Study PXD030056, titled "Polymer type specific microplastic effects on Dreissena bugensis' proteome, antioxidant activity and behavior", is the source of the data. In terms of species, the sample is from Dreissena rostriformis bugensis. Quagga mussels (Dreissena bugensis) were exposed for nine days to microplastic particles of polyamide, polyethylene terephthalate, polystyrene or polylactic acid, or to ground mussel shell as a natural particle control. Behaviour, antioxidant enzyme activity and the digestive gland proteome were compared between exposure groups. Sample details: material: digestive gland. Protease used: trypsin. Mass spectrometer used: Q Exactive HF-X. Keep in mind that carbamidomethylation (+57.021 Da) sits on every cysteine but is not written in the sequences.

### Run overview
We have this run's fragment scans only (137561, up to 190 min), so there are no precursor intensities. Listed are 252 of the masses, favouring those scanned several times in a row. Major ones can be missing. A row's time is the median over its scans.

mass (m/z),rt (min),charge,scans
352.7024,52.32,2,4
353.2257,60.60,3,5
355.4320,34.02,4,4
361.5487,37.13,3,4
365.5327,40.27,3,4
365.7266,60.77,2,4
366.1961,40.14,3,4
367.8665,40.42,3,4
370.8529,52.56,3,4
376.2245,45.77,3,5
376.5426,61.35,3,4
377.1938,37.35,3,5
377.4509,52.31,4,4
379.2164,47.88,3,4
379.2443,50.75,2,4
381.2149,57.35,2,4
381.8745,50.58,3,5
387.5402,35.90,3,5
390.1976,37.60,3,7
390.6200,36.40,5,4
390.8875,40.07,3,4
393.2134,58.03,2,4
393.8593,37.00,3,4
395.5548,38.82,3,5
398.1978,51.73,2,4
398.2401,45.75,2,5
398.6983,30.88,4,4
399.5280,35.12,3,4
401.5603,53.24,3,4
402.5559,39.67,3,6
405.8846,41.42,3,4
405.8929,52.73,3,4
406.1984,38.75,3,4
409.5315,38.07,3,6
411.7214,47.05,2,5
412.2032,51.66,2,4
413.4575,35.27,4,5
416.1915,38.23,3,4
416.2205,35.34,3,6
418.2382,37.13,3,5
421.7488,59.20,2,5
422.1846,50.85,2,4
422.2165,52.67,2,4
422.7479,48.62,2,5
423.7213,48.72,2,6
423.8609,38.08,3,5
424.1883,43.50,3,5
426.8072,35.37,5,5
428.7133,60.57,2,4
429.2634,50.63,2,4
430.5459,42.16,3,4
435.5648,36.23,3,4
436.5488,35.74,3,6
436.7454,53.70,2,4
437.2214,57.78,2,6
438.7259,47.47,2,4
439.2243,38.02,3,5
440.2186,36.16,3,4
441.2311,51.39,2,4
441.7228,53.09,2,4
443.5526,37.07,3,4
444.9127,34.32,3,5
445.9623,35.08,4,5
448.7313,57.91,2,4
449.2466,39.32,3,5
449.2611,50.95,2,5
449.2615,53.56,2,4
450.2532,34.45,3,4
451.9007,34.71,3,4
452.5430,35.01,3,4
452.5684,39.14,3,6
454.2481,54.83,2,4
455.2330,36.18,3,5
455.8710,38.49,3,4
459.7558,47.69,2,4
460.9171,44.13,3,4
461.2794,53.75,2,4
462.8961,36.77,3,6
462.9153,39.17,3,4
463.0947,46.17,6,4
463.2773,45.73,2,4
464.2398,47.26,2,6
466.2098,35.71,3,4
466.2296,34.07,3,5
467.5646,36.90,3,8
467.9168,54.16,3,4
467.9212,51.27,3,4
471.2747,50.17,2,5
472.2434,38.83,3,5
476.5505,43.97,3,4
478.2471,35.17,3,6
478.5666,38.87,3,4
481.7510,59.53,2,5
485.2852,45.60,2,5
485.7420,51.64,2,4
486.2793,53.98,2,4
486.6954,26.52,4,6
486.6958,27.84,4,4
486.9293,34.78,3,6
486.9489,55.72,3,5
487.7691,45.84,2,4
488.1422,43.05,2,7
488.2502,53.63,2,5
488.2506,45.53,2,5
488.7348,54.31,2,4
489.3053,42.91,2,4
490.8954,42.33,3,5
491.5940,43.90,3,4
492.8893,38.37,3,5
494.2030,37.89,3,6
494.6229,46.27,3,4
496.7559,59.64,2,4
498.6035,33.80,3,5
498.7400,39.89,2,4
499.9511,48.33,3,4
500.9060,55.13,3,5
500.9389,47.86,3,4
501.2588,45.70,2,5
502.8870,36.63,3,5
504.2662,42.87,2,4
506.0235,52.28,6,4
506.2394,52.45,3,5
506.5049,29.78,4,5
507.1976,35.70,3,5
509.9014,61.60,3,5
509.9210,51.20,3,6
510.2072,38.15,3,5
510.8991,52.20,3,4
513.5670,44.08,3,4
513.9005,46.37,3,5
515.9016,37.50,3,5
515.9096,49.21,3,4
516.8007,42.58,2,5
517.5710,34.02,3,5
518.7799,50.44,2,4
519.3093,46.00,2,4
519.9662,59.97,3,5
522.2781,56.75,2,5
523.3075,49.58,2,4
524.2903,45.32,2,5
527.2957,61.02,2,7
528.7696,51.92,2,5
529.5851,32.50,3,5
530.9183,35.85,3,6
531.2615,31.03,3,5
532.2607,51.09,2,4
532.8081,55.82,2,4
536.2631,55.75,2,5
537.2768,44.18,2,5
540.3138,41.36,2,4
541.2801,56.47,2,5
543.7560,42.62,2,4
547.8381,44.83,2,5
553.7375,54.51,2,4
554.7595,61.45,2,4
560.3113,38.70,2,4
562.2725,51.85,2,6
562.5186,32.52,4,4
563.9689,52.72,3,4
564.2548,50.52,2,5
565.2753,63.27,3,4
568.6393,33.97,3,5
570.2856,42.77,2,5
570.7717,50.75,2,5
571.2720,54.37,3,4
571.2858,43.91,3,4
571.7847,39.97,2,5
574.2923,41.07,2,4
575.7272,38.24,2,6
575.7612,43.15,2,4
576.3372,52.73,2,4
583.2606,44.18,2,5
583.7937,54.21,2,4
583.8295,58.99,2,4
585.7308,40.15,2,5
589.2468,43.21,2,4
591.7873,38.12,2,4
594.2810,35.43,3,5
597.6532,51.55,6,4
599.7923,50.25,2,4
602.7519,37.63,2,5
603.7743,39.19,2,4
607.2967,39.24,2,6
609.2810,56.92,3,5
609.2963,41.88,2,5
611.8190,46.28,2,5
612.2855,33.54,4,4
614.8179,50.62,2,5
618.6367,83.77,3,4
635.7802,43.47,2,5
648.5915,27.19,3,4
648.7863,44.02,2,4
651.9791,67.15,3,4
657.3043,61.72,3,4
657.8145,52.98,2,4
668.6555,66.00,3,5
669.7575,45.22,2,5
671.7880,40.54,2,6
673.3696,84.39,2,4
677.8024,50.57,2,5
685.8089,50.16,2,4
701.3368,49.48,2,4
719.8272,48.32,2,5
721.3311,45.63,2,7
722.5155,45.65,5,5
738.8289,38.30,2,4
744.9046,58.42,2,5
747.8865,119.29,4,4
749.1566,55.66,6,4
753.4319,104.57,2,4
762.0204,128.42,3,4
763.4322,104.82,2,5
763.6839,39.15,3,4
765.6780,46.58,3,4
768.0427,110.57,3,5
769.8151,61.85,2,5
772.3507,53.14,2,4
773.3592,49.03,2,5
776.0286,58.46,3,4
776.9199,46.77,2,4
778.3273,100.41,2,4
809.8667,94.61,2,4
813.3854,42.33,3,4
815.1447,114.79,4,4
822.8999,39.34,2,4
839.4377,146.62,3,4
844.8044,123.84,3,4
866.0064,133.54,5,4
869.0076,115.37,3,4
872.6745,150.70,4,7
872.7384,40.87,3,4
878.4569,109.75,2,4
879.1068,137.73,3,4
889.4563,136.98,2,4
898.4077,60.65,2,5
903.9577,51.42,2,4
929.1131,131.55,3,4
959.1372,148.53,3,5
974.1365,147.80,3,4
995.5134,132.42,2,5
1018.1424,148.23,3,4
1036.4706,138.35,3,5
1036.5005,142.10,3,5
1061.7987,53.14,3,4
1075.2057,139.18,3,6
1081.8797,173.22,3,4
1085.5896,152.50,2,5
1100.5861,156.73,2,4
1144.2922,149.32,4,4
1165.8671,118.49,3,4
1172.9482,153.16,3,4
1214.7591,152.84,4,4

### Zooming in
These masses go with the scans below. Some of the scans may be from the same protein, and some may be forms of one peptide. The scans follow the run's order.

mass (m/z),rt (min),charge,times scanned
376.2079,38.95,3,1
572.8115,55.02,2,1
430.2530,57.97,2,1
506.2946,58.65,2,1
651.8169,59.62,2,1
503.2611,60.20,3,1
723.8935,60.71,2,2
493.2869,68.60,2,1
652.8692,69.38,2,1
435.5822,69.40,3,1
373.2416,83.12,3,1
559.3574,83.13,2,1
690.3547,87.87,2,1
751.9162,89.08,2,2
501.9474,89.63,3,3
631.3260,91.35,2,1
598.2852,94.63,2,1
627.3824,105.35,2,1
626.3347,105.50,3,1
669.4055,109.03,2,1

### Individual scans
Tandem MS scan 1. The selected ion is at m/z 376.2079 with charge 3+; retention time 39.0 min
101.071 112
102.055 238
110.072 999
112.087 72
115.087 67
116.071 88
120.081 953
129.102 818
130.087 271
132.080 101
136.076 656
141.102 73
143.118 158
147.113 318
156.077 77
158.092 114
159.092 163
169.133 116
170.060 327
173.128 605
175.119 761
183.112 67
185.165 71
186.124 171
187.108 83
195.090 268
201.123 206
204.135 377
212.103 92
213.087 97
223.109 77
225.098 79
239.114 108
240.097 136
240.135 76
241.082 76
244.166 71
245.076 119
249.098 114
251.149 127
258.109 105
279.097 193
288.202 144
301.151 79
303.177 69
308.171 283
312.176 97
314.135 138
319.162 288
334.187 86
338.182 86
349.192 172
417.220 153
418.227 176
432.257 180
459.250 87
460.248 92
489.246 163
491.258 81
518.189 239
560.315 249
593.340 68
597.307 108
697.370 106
Peaks accounted for: y1 (175.12); y4 (432.26); y5 (560.32); y6 (697.37); y6++ (349.19); b2 (201.12); y1-NH3 (158.09); b2-H2O (183.11); a2 (173.13); imm(Q) (101.07); imm(E) (102.06); imm(H) (110.07); imm(R-NH3) (112.09)
Top hit: SLVEHQLGSR with an M+1 precursor
Match confidence: secure
Other contenders: n/a

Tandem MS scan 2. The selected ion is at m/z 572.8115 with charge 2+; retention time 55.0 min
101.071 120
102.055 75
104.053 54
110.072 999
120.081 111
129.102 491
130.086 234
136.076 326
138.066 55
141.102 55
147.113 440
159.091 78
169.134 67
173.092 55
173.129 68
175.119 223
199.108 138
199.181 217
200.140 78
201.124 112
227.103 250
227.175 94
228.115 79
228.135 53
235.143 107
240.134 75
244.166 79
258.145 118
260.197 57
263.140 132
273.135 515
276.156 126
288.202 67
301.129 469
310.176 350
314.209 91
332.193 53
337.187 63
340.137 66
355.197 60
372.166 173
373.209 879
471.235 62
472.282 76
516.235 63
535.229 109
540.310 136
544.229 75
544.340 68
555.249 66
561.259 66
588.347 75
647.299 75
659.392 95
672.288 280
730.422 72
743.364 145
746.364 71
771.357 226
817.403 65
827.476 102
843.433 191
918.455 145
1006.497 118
Peaks accounted for: y1 (147.11); y3 (332.19); y6 (647.30); y7 (746.36); y8 (817.40); y9 (918.46); b2 (227.18); y1-H2O (129.10); y1-NH3 (130.09); y2-H2O (200.14); y2-NH3 (201.12); a2 (199.18); imm(E) (102.06)
Top hit: ILTAVDEANAK
Match confidence: probable
Other contenders: n/a

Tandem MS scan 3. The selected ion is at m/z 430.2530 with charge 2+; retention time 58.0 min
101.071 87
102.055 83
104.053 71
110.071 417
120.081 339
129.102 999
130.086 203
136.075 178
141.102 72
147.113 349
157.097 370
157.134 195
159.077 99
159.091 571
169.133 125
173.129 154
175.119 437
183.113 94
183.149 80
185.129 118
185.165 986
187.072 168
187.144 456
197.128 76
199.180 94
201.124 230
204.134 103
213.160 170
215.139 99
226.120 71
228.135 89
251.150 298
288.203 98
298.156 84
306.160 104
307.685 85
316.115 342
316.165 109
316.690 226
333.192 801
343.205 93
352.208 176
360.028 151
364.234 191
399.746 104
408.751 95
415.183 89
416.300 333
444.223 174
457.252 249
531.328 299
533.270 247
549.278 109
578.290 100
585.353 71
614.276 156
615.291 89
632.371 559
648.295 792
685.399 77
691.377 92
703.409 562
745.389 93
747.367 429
Peaks accounted for: y1 (175.12); y2 (288.20); y3 (416.30); y4 (531.33); y5 (632.37); y5++ (316.69); y6 (703.41); y6++ (352.21); b1 (157.10); b2 (228.14); y5-H2O++ (307.69); y6-H2O++ (343.21); a1 (129.10)
Top hit: [+43.0058]-LATDKLR
Match confidence: probable
Other contenders: n/a

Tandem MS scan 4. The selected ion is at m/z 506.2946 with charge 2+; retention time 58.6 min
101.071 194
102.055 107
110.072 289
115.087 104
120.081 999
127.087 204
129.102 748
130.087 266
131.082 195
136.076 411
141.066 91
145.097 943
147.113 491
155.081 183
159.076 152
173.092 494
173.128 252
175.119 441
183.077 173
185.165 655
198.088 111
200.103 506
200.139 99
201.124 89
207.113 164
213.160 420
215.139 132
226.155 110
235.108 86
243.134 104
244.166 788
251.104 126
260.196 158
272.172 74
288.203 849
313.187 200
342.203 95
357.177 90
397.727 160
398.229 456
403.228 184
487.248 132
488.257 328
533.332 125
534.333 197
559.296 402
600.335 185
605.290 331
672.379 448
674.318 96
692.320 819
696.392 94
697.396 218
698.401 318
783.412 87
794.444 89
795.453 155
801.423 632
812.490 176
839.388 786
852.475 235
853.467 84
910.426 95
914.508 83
Peaks accounted for: y1 (147.11); y2 (244.17); y5 (487.25); y6 (600.34); y8 (812.49); b2 (200.10); b3 (313.19); y1-H2O (129.10); y1-NH3 (130.09); y2-H2O (226.16); b2-NH3 (183.08); imm(Q) (101.07)
Top hit: AQLVIAGDPK
Match confidence: secure
Other contenders: n/a

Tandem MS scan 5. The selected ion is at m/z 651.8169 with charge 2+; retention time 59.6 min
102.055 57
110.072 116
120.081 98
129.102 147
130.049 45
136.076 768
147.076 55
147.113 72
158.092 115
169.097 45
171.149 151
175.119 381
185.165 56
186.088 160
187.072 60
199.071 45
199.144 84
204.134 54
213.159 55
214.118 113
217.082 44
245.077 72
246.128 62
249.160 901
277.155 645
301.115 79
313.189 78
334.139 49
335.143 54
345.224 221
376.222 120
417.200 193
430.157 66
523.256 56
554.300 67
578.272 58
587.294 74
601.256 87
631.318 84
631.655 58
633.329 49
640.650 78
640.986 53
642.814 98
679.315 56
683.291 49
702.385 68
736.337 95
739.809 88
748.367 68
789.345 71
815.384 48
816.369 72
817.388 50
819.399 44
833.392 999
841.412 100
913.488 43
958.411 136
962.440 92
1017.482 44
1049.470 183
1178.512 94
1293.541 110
Peaks accounted for: y1 (175.12); y3 (345.22); y6 (702.39); y9 (1017.48); y10++ (587.29); b5 (601.26); b8 (958.41); y1-NH3 (158.09); a1 (102.06); parent-H2O++ (642.81)
Top hit: ERAEDELDGLR
Match confidence: secure
Other contenders: n/a

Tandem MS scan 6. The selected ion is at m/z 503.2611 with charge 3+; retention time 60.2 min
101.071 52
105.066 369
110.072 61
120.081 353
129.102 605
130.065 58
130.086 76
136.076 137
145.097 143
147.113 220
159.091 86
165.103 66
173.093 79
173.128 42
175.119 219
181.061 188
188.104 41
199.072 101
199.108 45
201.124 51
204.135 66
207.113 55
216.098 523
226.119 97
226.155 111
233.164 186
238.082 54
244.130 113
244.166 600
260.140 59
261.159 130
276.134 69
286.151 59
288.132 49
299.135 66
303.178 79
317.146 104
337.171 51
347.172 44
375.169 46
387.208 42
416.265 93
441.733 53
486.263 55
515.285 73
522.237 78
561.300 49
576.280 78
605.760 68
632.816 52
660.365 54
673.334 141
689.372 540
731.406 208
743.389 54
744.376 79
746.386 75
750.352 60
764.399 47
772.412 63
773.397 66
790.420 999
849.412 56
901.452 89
Peaks accounted for: no assignments
Top hit: unidentified

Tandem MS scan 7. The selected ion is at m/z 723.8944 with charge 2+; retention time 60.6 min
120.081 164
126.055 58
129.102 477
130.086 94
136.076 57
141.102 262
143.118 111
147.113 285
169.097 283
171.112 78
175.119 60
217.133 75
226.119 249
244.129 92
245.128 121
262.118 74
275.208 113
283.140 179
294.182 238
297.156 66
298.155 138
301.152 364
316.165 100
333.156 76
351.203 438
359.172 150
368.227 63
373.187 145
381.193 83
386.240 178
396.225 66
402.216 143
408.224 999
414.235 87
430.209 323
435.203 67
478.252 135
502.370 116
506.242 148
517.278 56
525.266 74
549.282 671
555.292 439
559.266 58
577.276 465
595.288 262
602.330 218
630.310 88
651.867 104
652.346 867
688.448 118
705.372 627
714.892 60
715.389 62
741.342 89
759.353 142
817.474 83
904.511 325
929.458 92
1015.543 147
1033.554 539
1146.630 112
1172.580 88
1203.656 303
Peaks accounted for: no assignments
Top hit: unidentified

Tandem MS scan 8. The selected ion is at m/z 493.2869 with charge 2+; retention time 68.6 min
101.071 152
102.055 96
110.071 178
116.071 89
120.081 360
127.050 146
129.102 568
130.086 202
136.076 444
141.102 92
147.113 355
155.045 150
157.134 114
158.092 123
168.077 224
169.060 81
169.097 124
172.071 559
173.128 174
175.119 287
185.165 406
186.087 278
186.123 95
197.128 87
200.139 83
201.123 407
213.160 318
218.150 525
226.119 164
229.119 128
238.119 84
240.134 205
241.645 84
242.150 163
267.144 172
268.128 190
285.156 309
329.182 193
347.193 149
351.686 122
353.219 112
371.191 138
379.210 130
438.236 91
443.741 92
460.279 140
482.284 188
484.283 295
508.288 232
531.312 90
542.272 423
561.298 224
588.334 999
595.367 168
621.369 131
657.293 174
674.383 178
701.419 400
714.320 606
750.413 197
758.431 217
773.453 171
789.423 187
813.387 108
Peaks accounted for: y1 (147.11); y2 (218.15); y3 (347.19); y4 (460.28); y5 (531.31); y6 (588.33); y7 (701.42); b2 (186.09); b3 (285.16); y1-H2O (129.10); y1-NH3 (130.09); y2-H2O (200.14); y2-NH3 (201.12); y3-H2O (329.18); b2-H2O (168.08); b2-NH3 (169.06); b3-H2O (267.14); b3-NH3 (268.13); b5-NH3 (438.24); b6-H2O (508.29); b7-H2O (621.37); b8-H2O (750.41); a1 (101.07); a2 (158.09); parent-H2O++ (484.28); int VI-CO (185.17); int VI (213.16); int IGA (242.15); int GALE (371.19); imm(E) (102.06)
Top hit: QGVIGALEAK
Match confidence: secure
Other contenders: n/a

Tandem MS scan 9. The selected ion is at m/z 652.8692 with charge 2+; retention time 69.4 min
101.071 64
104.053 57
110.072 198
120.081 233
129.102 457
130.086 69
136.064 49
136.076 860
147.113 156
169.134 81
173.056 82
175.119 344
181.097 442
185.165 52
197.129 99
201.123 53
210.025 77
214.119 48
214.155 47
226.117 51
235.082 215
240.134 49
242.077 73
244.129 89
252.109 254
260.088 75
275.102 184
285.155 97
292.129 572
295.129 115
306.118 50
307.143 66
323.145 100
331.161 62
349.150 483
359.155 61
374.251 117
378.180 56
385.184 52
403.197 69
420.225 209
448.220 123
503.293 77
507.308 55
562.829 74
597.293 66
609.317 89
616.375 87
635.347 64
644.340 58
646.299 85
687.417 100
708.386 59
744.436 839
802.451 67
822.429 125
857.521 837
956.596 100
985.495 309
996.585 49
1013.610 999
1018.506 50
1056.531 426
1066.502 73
Peaks accounted for: y1 (175.12); y3 (374.25); y4 (503.29); y5 (616.38); y6 (687.42); y7 (744.44); y8 (857.52); y9 (956.60); y10 (1013.61); y10++ (507.31); b2 (292.13); b3 (349.15); b4 (448.22); b8 (802.45); y10-NH3 (996.59); y11-NH3++ (562.83); b2-NH3 (275.10); b10-NH3 (985.50); a4 (420.23); int QGV (285.16); imm(Q) (101.07); imm(Y) (136.08)
Top hit: YQGVIGALEAKR
Match confidence: secure
Other contenders: n/a

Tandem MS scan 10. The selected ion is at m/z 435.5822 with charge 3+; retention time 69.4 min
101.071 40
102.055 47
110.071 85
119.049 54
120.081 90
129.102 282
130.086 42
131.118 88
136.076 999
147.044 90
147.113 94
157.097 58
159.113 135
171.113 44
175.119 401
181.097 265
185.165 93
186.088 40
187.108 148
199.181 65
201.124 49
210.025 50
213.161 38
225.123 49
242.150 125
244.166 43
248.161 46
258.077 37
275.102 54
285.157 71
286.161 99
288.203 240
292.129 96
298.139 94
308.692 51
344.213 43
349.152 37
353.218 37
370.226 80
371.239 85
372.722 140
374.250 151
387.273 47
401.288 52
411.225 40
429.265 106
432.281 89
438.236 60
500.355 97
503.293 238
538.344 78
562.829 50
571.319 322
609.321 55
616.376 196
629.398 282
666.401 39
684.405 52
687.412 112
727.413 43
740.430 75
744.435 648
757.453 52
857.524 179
Same neutral mass as scan 9, at another charge and at about the same time. Recurring here: scan 9's b3, y1, y3, y4, y5, y6, y7 and y8.
Peaks accounted for: y1 (175.12); y3 (374.25); y4 (503.29); y5 (616.38); y5++ (308.69); y6 (687.41); y6++ (344.21); y7 (744.44); y7++ (372.72); y8 (857.52); y8++ (429.27); b2 (292.13); b3 (349.15); y7-NH3 (727.41); y11-NH3++ (562.83); b2-NH3 (275.10); int GV-CO (129.10); int GV (157.10); int IG (171.11); int VI-CO (185.17); int QG (186.09); int VI (213.16); int IGA (242.15); int QGV (285.16); imm(Q) (101.07); imm(E) (102.06); imm(Y) (136.08)
Top hit: YQGVIGALEAKR
Match confidence: secure
Other contenders: n/a

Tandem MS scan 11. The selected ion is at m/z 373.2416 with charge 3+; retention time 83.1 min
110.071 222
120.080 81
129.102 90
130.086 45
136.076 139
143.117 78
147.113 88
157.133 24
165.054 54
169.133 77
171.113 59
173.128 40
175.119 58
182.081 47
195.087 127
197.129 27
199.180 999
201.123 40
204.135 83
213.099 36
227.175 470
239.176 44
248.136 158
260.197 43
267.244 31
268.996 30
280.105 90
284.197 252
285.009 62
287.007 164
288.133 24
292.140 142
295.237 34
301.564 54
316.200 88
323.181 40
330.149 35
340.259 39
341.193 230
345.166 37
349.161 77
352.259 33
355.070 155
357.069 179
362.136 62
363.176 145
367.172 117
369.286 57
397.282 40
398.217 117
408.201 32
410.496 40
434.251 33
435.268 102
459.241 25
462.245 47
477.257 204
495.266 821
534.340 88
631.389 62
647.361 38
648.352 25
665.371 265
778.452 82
Peaks accounted for: y1 (147.11); y2 (204.14); y3 (341.19); y4 (398.22); y5 (495.27); y5++ (248.14); y7 (665.37); y8 (778.45); b2 (227.18); b3 (340.26); y1-H2O (129.10); y1-NH3 (130.09); y3-H2O (323.18); y7-NH3 (648.35); a2 (199.18); int IG-CO (143.12); int IG (171.11); int GH (195.09); int LIG (284.20); int PGH (292.14); int PGHG (349.16); int LLIG (397.28); imm(H) (110.07)
Top hit: ILLIGLPGHGK
Match confidence: uncertain
Other contenders: ILLLGLPGHGK [uncertain]
The I/L forms fit the peaks equally well.

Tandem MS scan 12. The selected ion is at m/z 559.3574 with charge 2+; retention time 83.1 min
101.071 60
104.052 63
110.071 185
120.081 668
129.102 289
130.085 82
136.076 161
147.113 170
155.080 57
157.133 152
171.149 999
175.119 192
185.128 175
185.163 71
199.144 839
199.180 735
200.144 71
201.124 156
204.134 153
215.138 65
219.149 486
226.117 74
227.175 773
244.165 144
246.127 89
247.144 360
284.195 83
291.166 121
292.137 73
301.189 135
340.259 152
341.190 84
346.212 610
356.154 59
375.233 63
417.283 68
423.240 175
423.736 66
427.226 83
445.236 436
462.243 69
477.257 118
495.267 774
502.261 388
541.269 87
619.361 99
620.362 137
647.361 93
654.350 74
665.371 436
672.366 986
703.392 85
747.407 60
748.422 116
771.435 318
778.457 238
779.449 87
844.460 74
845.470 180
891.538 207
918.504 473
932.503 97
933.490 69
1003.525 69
Peaks accounted for: y1 (147.11); y2 (204.13); y3 (341.19); y5 (495.27); y7 (665.37); y8 (778.46); y9 (891.54); b2 (227.18); b3 (340.26); y1-H2O (129.10); y1-NH3 (130.09); a2 (199.18); int LIG (284.20); imm(H) (110.07)
Top hit: ILLIGLPGHGK
Match confidence: uncertain
Other contenders: ILLLGLPGHGK [uncertain]
The I/L forms fit the peaks equally well.

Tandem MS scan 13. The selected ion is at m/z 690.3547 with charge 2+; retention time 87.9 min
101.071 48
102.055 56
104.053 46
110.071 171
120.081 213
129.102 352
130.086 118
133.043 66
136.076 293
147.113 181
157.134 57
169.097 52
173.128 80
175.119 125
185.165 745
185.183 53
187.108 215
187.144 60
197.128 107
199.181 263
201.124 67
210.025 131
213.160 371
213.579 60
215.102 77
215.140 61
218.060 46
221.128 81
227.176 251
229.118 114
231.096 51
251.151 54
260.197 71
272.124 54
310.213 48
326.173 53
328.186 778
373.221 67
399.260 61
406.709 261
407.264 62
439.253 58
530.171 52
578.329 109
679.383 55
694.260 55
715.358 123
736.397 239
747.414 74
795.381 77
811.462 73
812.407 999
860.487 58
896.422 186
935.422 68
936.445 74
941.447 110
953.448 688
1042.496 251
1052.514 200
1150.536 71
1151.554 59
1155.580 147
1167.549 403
Peaks accounted for: y1 (147.11); y2 (260.20); y3 (407.26); y5 (578.33); y6 (679.38); y7 (736.40); y8 (896.42); y9 (953.45); y10 (1052.51); y11 (1167.55); b2 (213.16); b3 (328.19); y1-H2O (129.10); y1-NH3 (130.09); a2 (185.17); int DV-CO (187.11); int LD-CO (201.12); int DV (215.10); int GC (218.06); int LD (229.12); int DVG (272.12); imm(F) (120.08); imm(C(cam)) (133.04)
Top hit: VLDVGCGTGNFIK
Match confidence: secure
Other contenders: n/a

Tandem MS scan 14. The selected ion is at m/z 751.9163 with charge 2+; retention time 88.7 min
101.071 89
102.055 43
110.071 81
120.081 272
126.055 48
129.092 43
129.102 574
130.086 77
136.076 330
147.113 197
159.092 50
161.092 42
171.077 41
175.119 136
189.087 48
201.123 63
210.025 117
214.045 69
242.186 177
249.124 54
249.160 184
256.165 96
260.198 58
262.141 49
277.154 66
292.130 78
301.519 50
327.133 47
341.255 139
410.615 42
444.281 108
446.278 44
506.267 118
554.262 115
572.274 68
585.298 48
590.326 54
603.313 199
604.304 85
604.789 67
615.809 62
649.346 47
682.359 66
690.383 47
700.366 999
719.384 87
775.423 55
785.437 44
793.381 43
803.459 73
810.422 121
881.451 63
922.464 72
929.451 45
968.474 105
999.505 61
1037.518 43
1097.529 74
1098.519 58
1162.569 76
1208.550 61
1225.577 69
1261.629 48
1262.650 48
Peaks accounted for: y1 (147.11); y2 (262.14); y4 (506.27); y5 (603.31); y6 (700.37); y9 (999.51); y10 (1162.57); y11 (1261.63); b2 (242.19); b3 (341.26); b6 (690.38); b7 (803.46); y1-H2O (129.10); y1-NH3 (130.09); y5-H2O (585.30); y6-H2O (682.36); int PPPFD (554.26); imm(E) (102.06); imm(F) (120.08); imm(Y) (136.08)
Top hit: LKVYEGIPPPFDK
Match confidence: secure
Other contenders: n/a

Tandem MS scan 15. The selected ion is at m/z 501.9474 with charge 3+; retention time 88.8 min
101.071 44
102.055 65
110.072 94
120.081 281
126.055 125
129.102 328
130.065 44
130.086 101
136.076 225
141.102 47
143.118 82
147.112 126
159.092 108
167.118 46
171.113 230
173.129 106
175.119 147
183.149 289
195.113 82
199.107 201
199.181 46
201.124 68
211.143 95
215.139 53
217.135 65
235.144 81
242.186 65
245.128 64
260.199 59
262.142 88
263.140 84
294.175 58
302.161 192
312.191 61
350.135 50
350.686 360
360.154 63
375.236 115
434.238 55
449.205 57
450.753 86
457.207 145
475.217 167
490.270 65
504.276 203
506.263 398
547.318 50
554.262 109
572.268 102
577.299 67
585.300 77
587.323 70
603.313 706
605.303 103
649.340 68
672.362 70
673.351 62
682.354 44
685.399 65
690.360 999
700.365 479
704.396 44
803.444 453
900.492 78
Peaks accounted for: y1 (147.11); y2 (262.14); y4 (506.26); y5 (603.31); y5++ (302.16); y6 (700.37); y6++ (350.69); b2 (242.19); y1-H2O (129.10); y1-NH3 (130.09); y5-H2O (585.30); y6-H2O (682.35); b6-NH3 (673.35); int YEG (350.14); int PFD (360.15); int VYEG (449.21); int PPFD (457.21); int PPPFD (554.26); imm(E) (102.06); imm(F) (120.08); imm(Y) (136.08)
Top hit: LKVYEGIPPPFDK with an M+1 precursor
Match confidence: secure
Other contenders: n/a

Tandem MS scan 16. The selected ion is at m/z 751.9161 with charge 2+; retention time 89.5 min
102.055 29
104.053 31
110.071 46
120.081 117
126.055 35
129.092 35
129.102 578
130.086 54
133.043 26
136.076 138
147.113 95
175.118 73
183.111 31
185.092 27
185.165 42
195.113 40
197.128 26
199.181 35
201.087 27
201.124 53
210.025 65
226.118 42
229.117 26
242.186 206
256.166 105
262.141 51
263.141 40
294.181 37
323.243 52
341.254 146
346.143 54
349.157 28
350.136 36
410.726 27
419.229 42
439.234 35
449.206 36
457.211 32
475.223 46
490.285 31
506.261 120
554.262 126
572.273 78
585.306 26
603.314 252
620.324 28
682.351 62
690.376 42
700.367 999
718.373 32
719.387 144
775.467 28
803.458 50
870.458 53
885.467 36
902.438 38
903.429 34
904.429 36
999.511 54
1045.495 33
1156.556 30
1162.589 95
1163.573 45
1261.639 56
The same precursor as scan 14. Recurring here: that scan's y1, y2, y4, y5, y6, y9, y10 and y11.
Peaks accounted for: y1 (147.11); y2 (262.14); y4 (506.26); y5 (603.31); y6 (700.37); y8 (870.46); y9 (999.51); y10 (1162.59); y11 (1261.64); b2 (242.19); b3 (341.25); b6 (690.38); b7 (803.46); y1-H2O (129.10); y1-NH3 (130.09); y5-H2O (585.31); y6-H2O (682.35); b3-H2O (323.24); b9-H2O++ (490.29); a7 (775.47); int PP (195.11); int VY (263.14); int YEG (350.14); int PPPF (439.23); int VYEG (449.21); int PPFD (457.21); int PPPFD (554.26); imm(E) (102.06); imm(F) (120.08); imm(Y) (136.08)
Top hit: LKVYEGIPPPFDK
Match confidence: secure
Other contenders: n/a

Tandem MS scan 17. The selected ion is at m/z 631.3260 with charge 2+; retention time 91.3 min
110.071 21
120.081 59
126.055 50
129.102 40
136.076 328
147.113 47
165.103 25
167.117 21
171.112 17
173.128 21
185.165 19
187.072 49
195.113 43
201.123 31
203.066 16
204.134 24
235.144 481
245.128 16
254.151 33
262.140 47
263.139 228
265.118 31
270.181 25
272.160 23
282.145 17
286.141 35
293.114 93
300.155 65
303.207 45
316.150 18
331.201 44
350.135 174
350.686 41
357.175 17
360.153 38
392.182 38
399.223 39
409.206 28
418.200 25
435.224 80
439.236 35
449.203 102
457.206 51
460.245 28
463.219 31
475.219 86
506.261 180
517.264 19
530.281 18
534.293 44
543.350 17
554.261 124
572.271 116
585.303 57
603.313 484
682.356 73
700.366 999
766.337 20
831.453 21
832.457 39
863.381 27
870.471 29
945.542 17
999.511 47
Against scan 16, this peptide measures about 241.18 Da lighter. Shared peaks include scan 16's y1, y2, y4, y5, y6, y8 and y9. Moved by the same mass: scan 16's b6 to 449.20 (b4 here).
Peaks accounted for: y1 (147.11); y2 (262.14); y3 (409.21); y4 (506.26); y5 (603.31); y6 (700.37); y6++ (350.69); y8 (870.47); y9 (999.51); b2 (263.14); b3 (392.18); b4 (449.20); y1-H2O (129.10); y5-H2O (585.30); y6-H2O (682.36); b2-H2O (245.13); a2 (235.14); int PP-CO (167.12); int GI (171.11); int EG (187.07); int PP (195.11); int YE-CO (265.12); int EGI-H2O (282.15); int YE (293.11); int EGI (300.16); int YEG (350.14); int PFD (360.15); int PPPF (439.24); int PPFD (457.21); int YEGI (463.22); int PPPFD (554.26); imm(F) (120.08); imm(Y) (136.08)
Top hit: VYEGIPPPFDK
Match confidence: secure
Other contenders: n/a

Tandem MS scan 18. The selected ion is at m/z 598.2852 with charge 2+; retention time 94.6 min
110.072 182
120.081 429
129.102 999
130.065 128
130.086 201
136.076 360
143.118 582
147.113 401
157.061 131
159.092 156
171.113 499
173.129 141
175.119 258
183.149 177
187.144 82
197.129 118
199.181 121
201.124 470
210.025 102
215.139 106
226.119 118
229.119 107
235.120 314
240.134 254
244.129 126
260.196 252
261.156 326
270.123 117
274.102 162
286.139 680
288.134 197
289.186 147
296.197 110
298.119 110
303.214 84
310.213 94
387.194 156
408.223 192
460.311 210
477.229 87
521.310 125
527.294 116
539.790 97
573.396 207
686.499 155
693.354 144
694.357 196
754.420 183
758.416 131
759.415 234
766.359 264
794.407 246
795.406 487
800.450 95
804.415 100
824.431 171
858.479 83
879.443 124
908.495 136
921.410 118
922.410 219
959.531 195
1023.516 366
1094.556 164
Peaks accounted for: y1 (147.11); y3 (289.19); y7 (766.36); y8 (879.44); y1-H2O (129.10); y1-NH3 (130.09); y2-NH3 (201.12); b2-H2O (298.12); a2 (288.13); imm(W) (159.09)
Top hit: EWLSCMVAAK with an M+1 precursor
Match confidence: favoured
Other contenders: n/a

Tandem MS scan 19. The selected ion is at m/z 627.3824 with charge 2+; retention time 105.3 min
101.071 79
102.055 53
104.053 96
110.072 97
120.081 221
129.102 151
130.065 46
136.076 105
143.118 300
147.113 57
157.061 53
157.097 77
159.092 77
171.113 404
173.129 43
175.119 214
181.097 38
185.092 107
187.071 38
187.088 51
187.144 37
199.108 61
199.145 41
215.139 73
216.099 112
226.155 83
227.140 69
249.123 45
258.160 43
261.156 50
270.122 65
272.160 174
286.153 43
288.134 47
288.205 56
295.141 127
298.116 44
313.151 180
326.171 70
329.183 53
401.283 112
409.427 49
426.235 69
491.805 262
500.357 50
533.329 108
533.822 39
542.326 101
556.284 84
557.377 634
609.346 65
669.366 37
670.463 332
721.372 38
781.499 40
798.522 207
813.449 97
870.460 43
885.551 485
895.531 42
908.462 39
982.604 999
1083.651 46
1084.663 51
Peaks accounted for: no assignments
Top hit: none found

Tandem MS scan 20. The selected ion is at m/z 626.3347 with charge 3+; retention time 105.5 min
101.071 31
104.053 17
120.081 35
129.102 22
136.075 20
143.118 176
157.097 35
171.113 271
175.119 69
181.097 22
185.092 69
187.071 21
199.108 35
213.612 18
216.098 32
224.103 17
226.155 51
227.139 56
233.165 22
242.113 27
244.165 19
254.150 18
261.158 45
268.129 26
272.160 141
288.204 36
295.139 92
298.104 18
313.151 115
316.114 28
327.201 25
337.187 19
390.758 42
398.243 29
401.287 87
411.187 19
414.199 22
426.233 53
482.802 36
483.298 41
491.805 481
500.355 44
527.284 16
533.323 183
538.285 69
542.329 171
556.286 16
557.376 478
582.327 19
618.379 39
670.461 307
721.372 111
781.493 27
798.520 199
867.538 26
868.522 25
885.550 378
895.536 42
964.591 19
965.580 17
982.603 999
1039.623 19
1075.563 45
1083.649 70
Peaks accounted for: y1 (175.12); y6 (721.37); y10 (1075.56); y10++ (538.29); b2 (187.07); b3 (316.11); b3-H2O (298.10); b4-H2O (411.19); imm(Q) (101.07); imm(F) (120.08)
Top hit: EGEIFLLPGSIPHSPQR
Match confidence: probable
Other contenders: n/a

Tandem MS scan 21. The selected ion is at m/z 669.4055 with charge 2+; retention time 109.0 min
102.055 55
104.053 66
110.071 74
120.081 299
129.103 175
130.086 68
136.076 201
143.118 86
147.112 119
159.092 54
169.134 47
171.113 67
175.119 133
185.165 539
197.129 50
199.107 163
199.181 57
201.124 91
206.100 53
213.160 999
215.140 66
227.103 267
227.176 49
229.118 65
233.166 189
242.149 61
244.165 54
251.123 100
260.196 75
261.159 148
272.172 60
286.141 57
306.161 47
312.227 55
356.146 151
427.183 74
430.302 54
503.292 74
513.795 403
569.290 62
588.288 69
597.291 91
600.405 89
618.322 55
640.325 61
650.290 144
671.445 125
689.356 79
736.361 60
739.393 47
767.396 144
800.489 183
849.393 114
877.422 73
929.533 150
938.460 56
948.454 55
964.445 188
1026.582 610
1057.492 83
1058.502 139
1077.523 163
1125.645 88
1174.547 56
Peaks accounted for: y1 (147.11); y2 (260.20); y4 (430.30); y6 (600.41); y7 (671.45); y8 (800.49); y9 (929.53); y10 (1026.58); y10++ (513.80); y11 (1125.65); b2 (213.16); b3 (312.23); y1-H2O (129.10); y1-NH3 (130.09); a2 (185.17); int GL-CO (143.12); int VP-CO (169.13); int GL (171.11); int VP (197.13); int PE-CO (199.11); int PE (227.10); int AGL (242.15); int PEE (356.15); int PEEA (427.18); int PEEAGL (597.29); imm(E) (102.06)
Top hit: IVVPEEAGLAVLK
Match confidence: uncertain
Other contenders: LVVPEEAGLAVLK [uncertain]
The I/L forms fit the peaks equally well.

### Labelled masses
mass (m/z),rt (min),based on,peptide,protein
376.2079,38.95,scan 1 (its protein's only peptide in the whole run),SLVEHQLGSR with an M+1 precursor,RNA helicase (A0A9D4JAC6) (rests on one peptide)
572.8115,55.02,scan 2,ILTAVDEANAK,AIG1-type G domain-containing protein (A0A9D3Y4Q2)
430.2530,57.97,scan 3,[+43.0058]-LATDKLR,Large ribosomal subunit protein uL13 (A0A9D4CH97)
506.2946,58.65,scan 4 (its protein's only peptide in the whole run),AQLVIAGDPK,RNA helicase (A0A9D4JAC6) (rests on one peptide)
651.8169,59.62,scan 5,ERAEDELDGLR,"3-hydroxyanthranilate 3,4-dioxygenase (A0A9D4QWM3)"
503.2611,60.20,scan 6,no label,-
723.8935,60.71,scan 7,no label,-
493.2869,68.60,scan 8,QGVIGALEAK,Large ribosomal subunit protein uL13 (A0A9D4CH97)
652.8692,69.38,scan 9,YQGVIGALEAKR,Large ribosomal subunit protein uL13 (A0A9D4CH97)
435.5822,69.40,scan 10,YQGVIGALEAKR,Large ribosomal subunit protein uL13 (A0A9D4CH97)
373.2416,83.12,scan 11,ILLIGLPGHGK (I or L uncertain),AIG1-type G domain-containing protein (A0A9D3Y4Q2)
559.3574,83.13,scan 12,ILLIGLPGHGK (I or L uncertain),AIG1-type G domain-containing protein (A0A9D3Y4Q2)
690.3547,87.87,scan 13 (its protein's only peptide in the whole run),VLDVGCGTGNFIK,Methyltransferase domain-containing protein (A0A9D4QN96) (rests on one peptide)
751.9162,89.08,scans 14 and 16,LKVYEGIPPPFDK,Large ribosomal subunit protein uL13 (A0A9D4CH97)
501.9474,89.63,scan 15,LKVYEGIPPPFDK with an M+1 precursor,Large ribosomal subunit protein uL13 (A0A9D4CH97)
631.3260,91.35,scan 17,VYEGIPPPFDK,Large ribosomal subunit protein uL13 (A0A9D4CH97)
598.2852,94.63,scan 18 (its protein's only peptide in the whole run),EWLSCMVAAK with an M+1 precursor (uncertain),"Methyltransferase domain-containing protein (A0A9D4QN96), if the peptide is right (rests on one peptide)"
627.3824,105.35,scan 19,no label,-
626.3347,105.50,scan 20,EGEIFLLPGSIPHSPQR,"3-hydroxyanthranilate 3,4-dioxygenase (A0A9D4QWM3)"
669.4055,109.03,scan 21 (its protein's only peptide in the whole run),IVVPEEAGLAVLK (I or L uncertain),Heat shock 70 kDa protein 12A (A0A9D4K5E4) (rests on one peptide)

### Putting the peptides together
- Scans 1 and 4: 2 peptides of RNA helicase (DPMN_154424, A0A9D4JAC6, Dreissena polymorpha). These scans cover residues 122-131 and 734-743 of its 1049 residues.
- Scans 2, 11 and 12: 2 peptides of AIG1-type G domain-containing protein (DPMN_192597, A0A9D3Y4Q2, Dreissena polymorpha). These scans cover residues 338-348 and 388-398 of its 714 residues.
- Scans 3, 8, 9, 10, 14, 15, 16 and 17: 5 peptides of Large ribosomal subunit protein uL13 (DPMN_051088, A0A9D4CH97, Dreissena polymorpha). These scans cover residues 103-115, 150-161 and 173-179 of its 203 residues.
- Scans 5 and 20: 2 peptides of 3-hydroxyanthranilate 3,4-dioxygenase (DPMN_088692, A0A9D4QWM3, Dreissena polymorpha). These scans cover residues 84-100 and 112-122 of its 299 residues.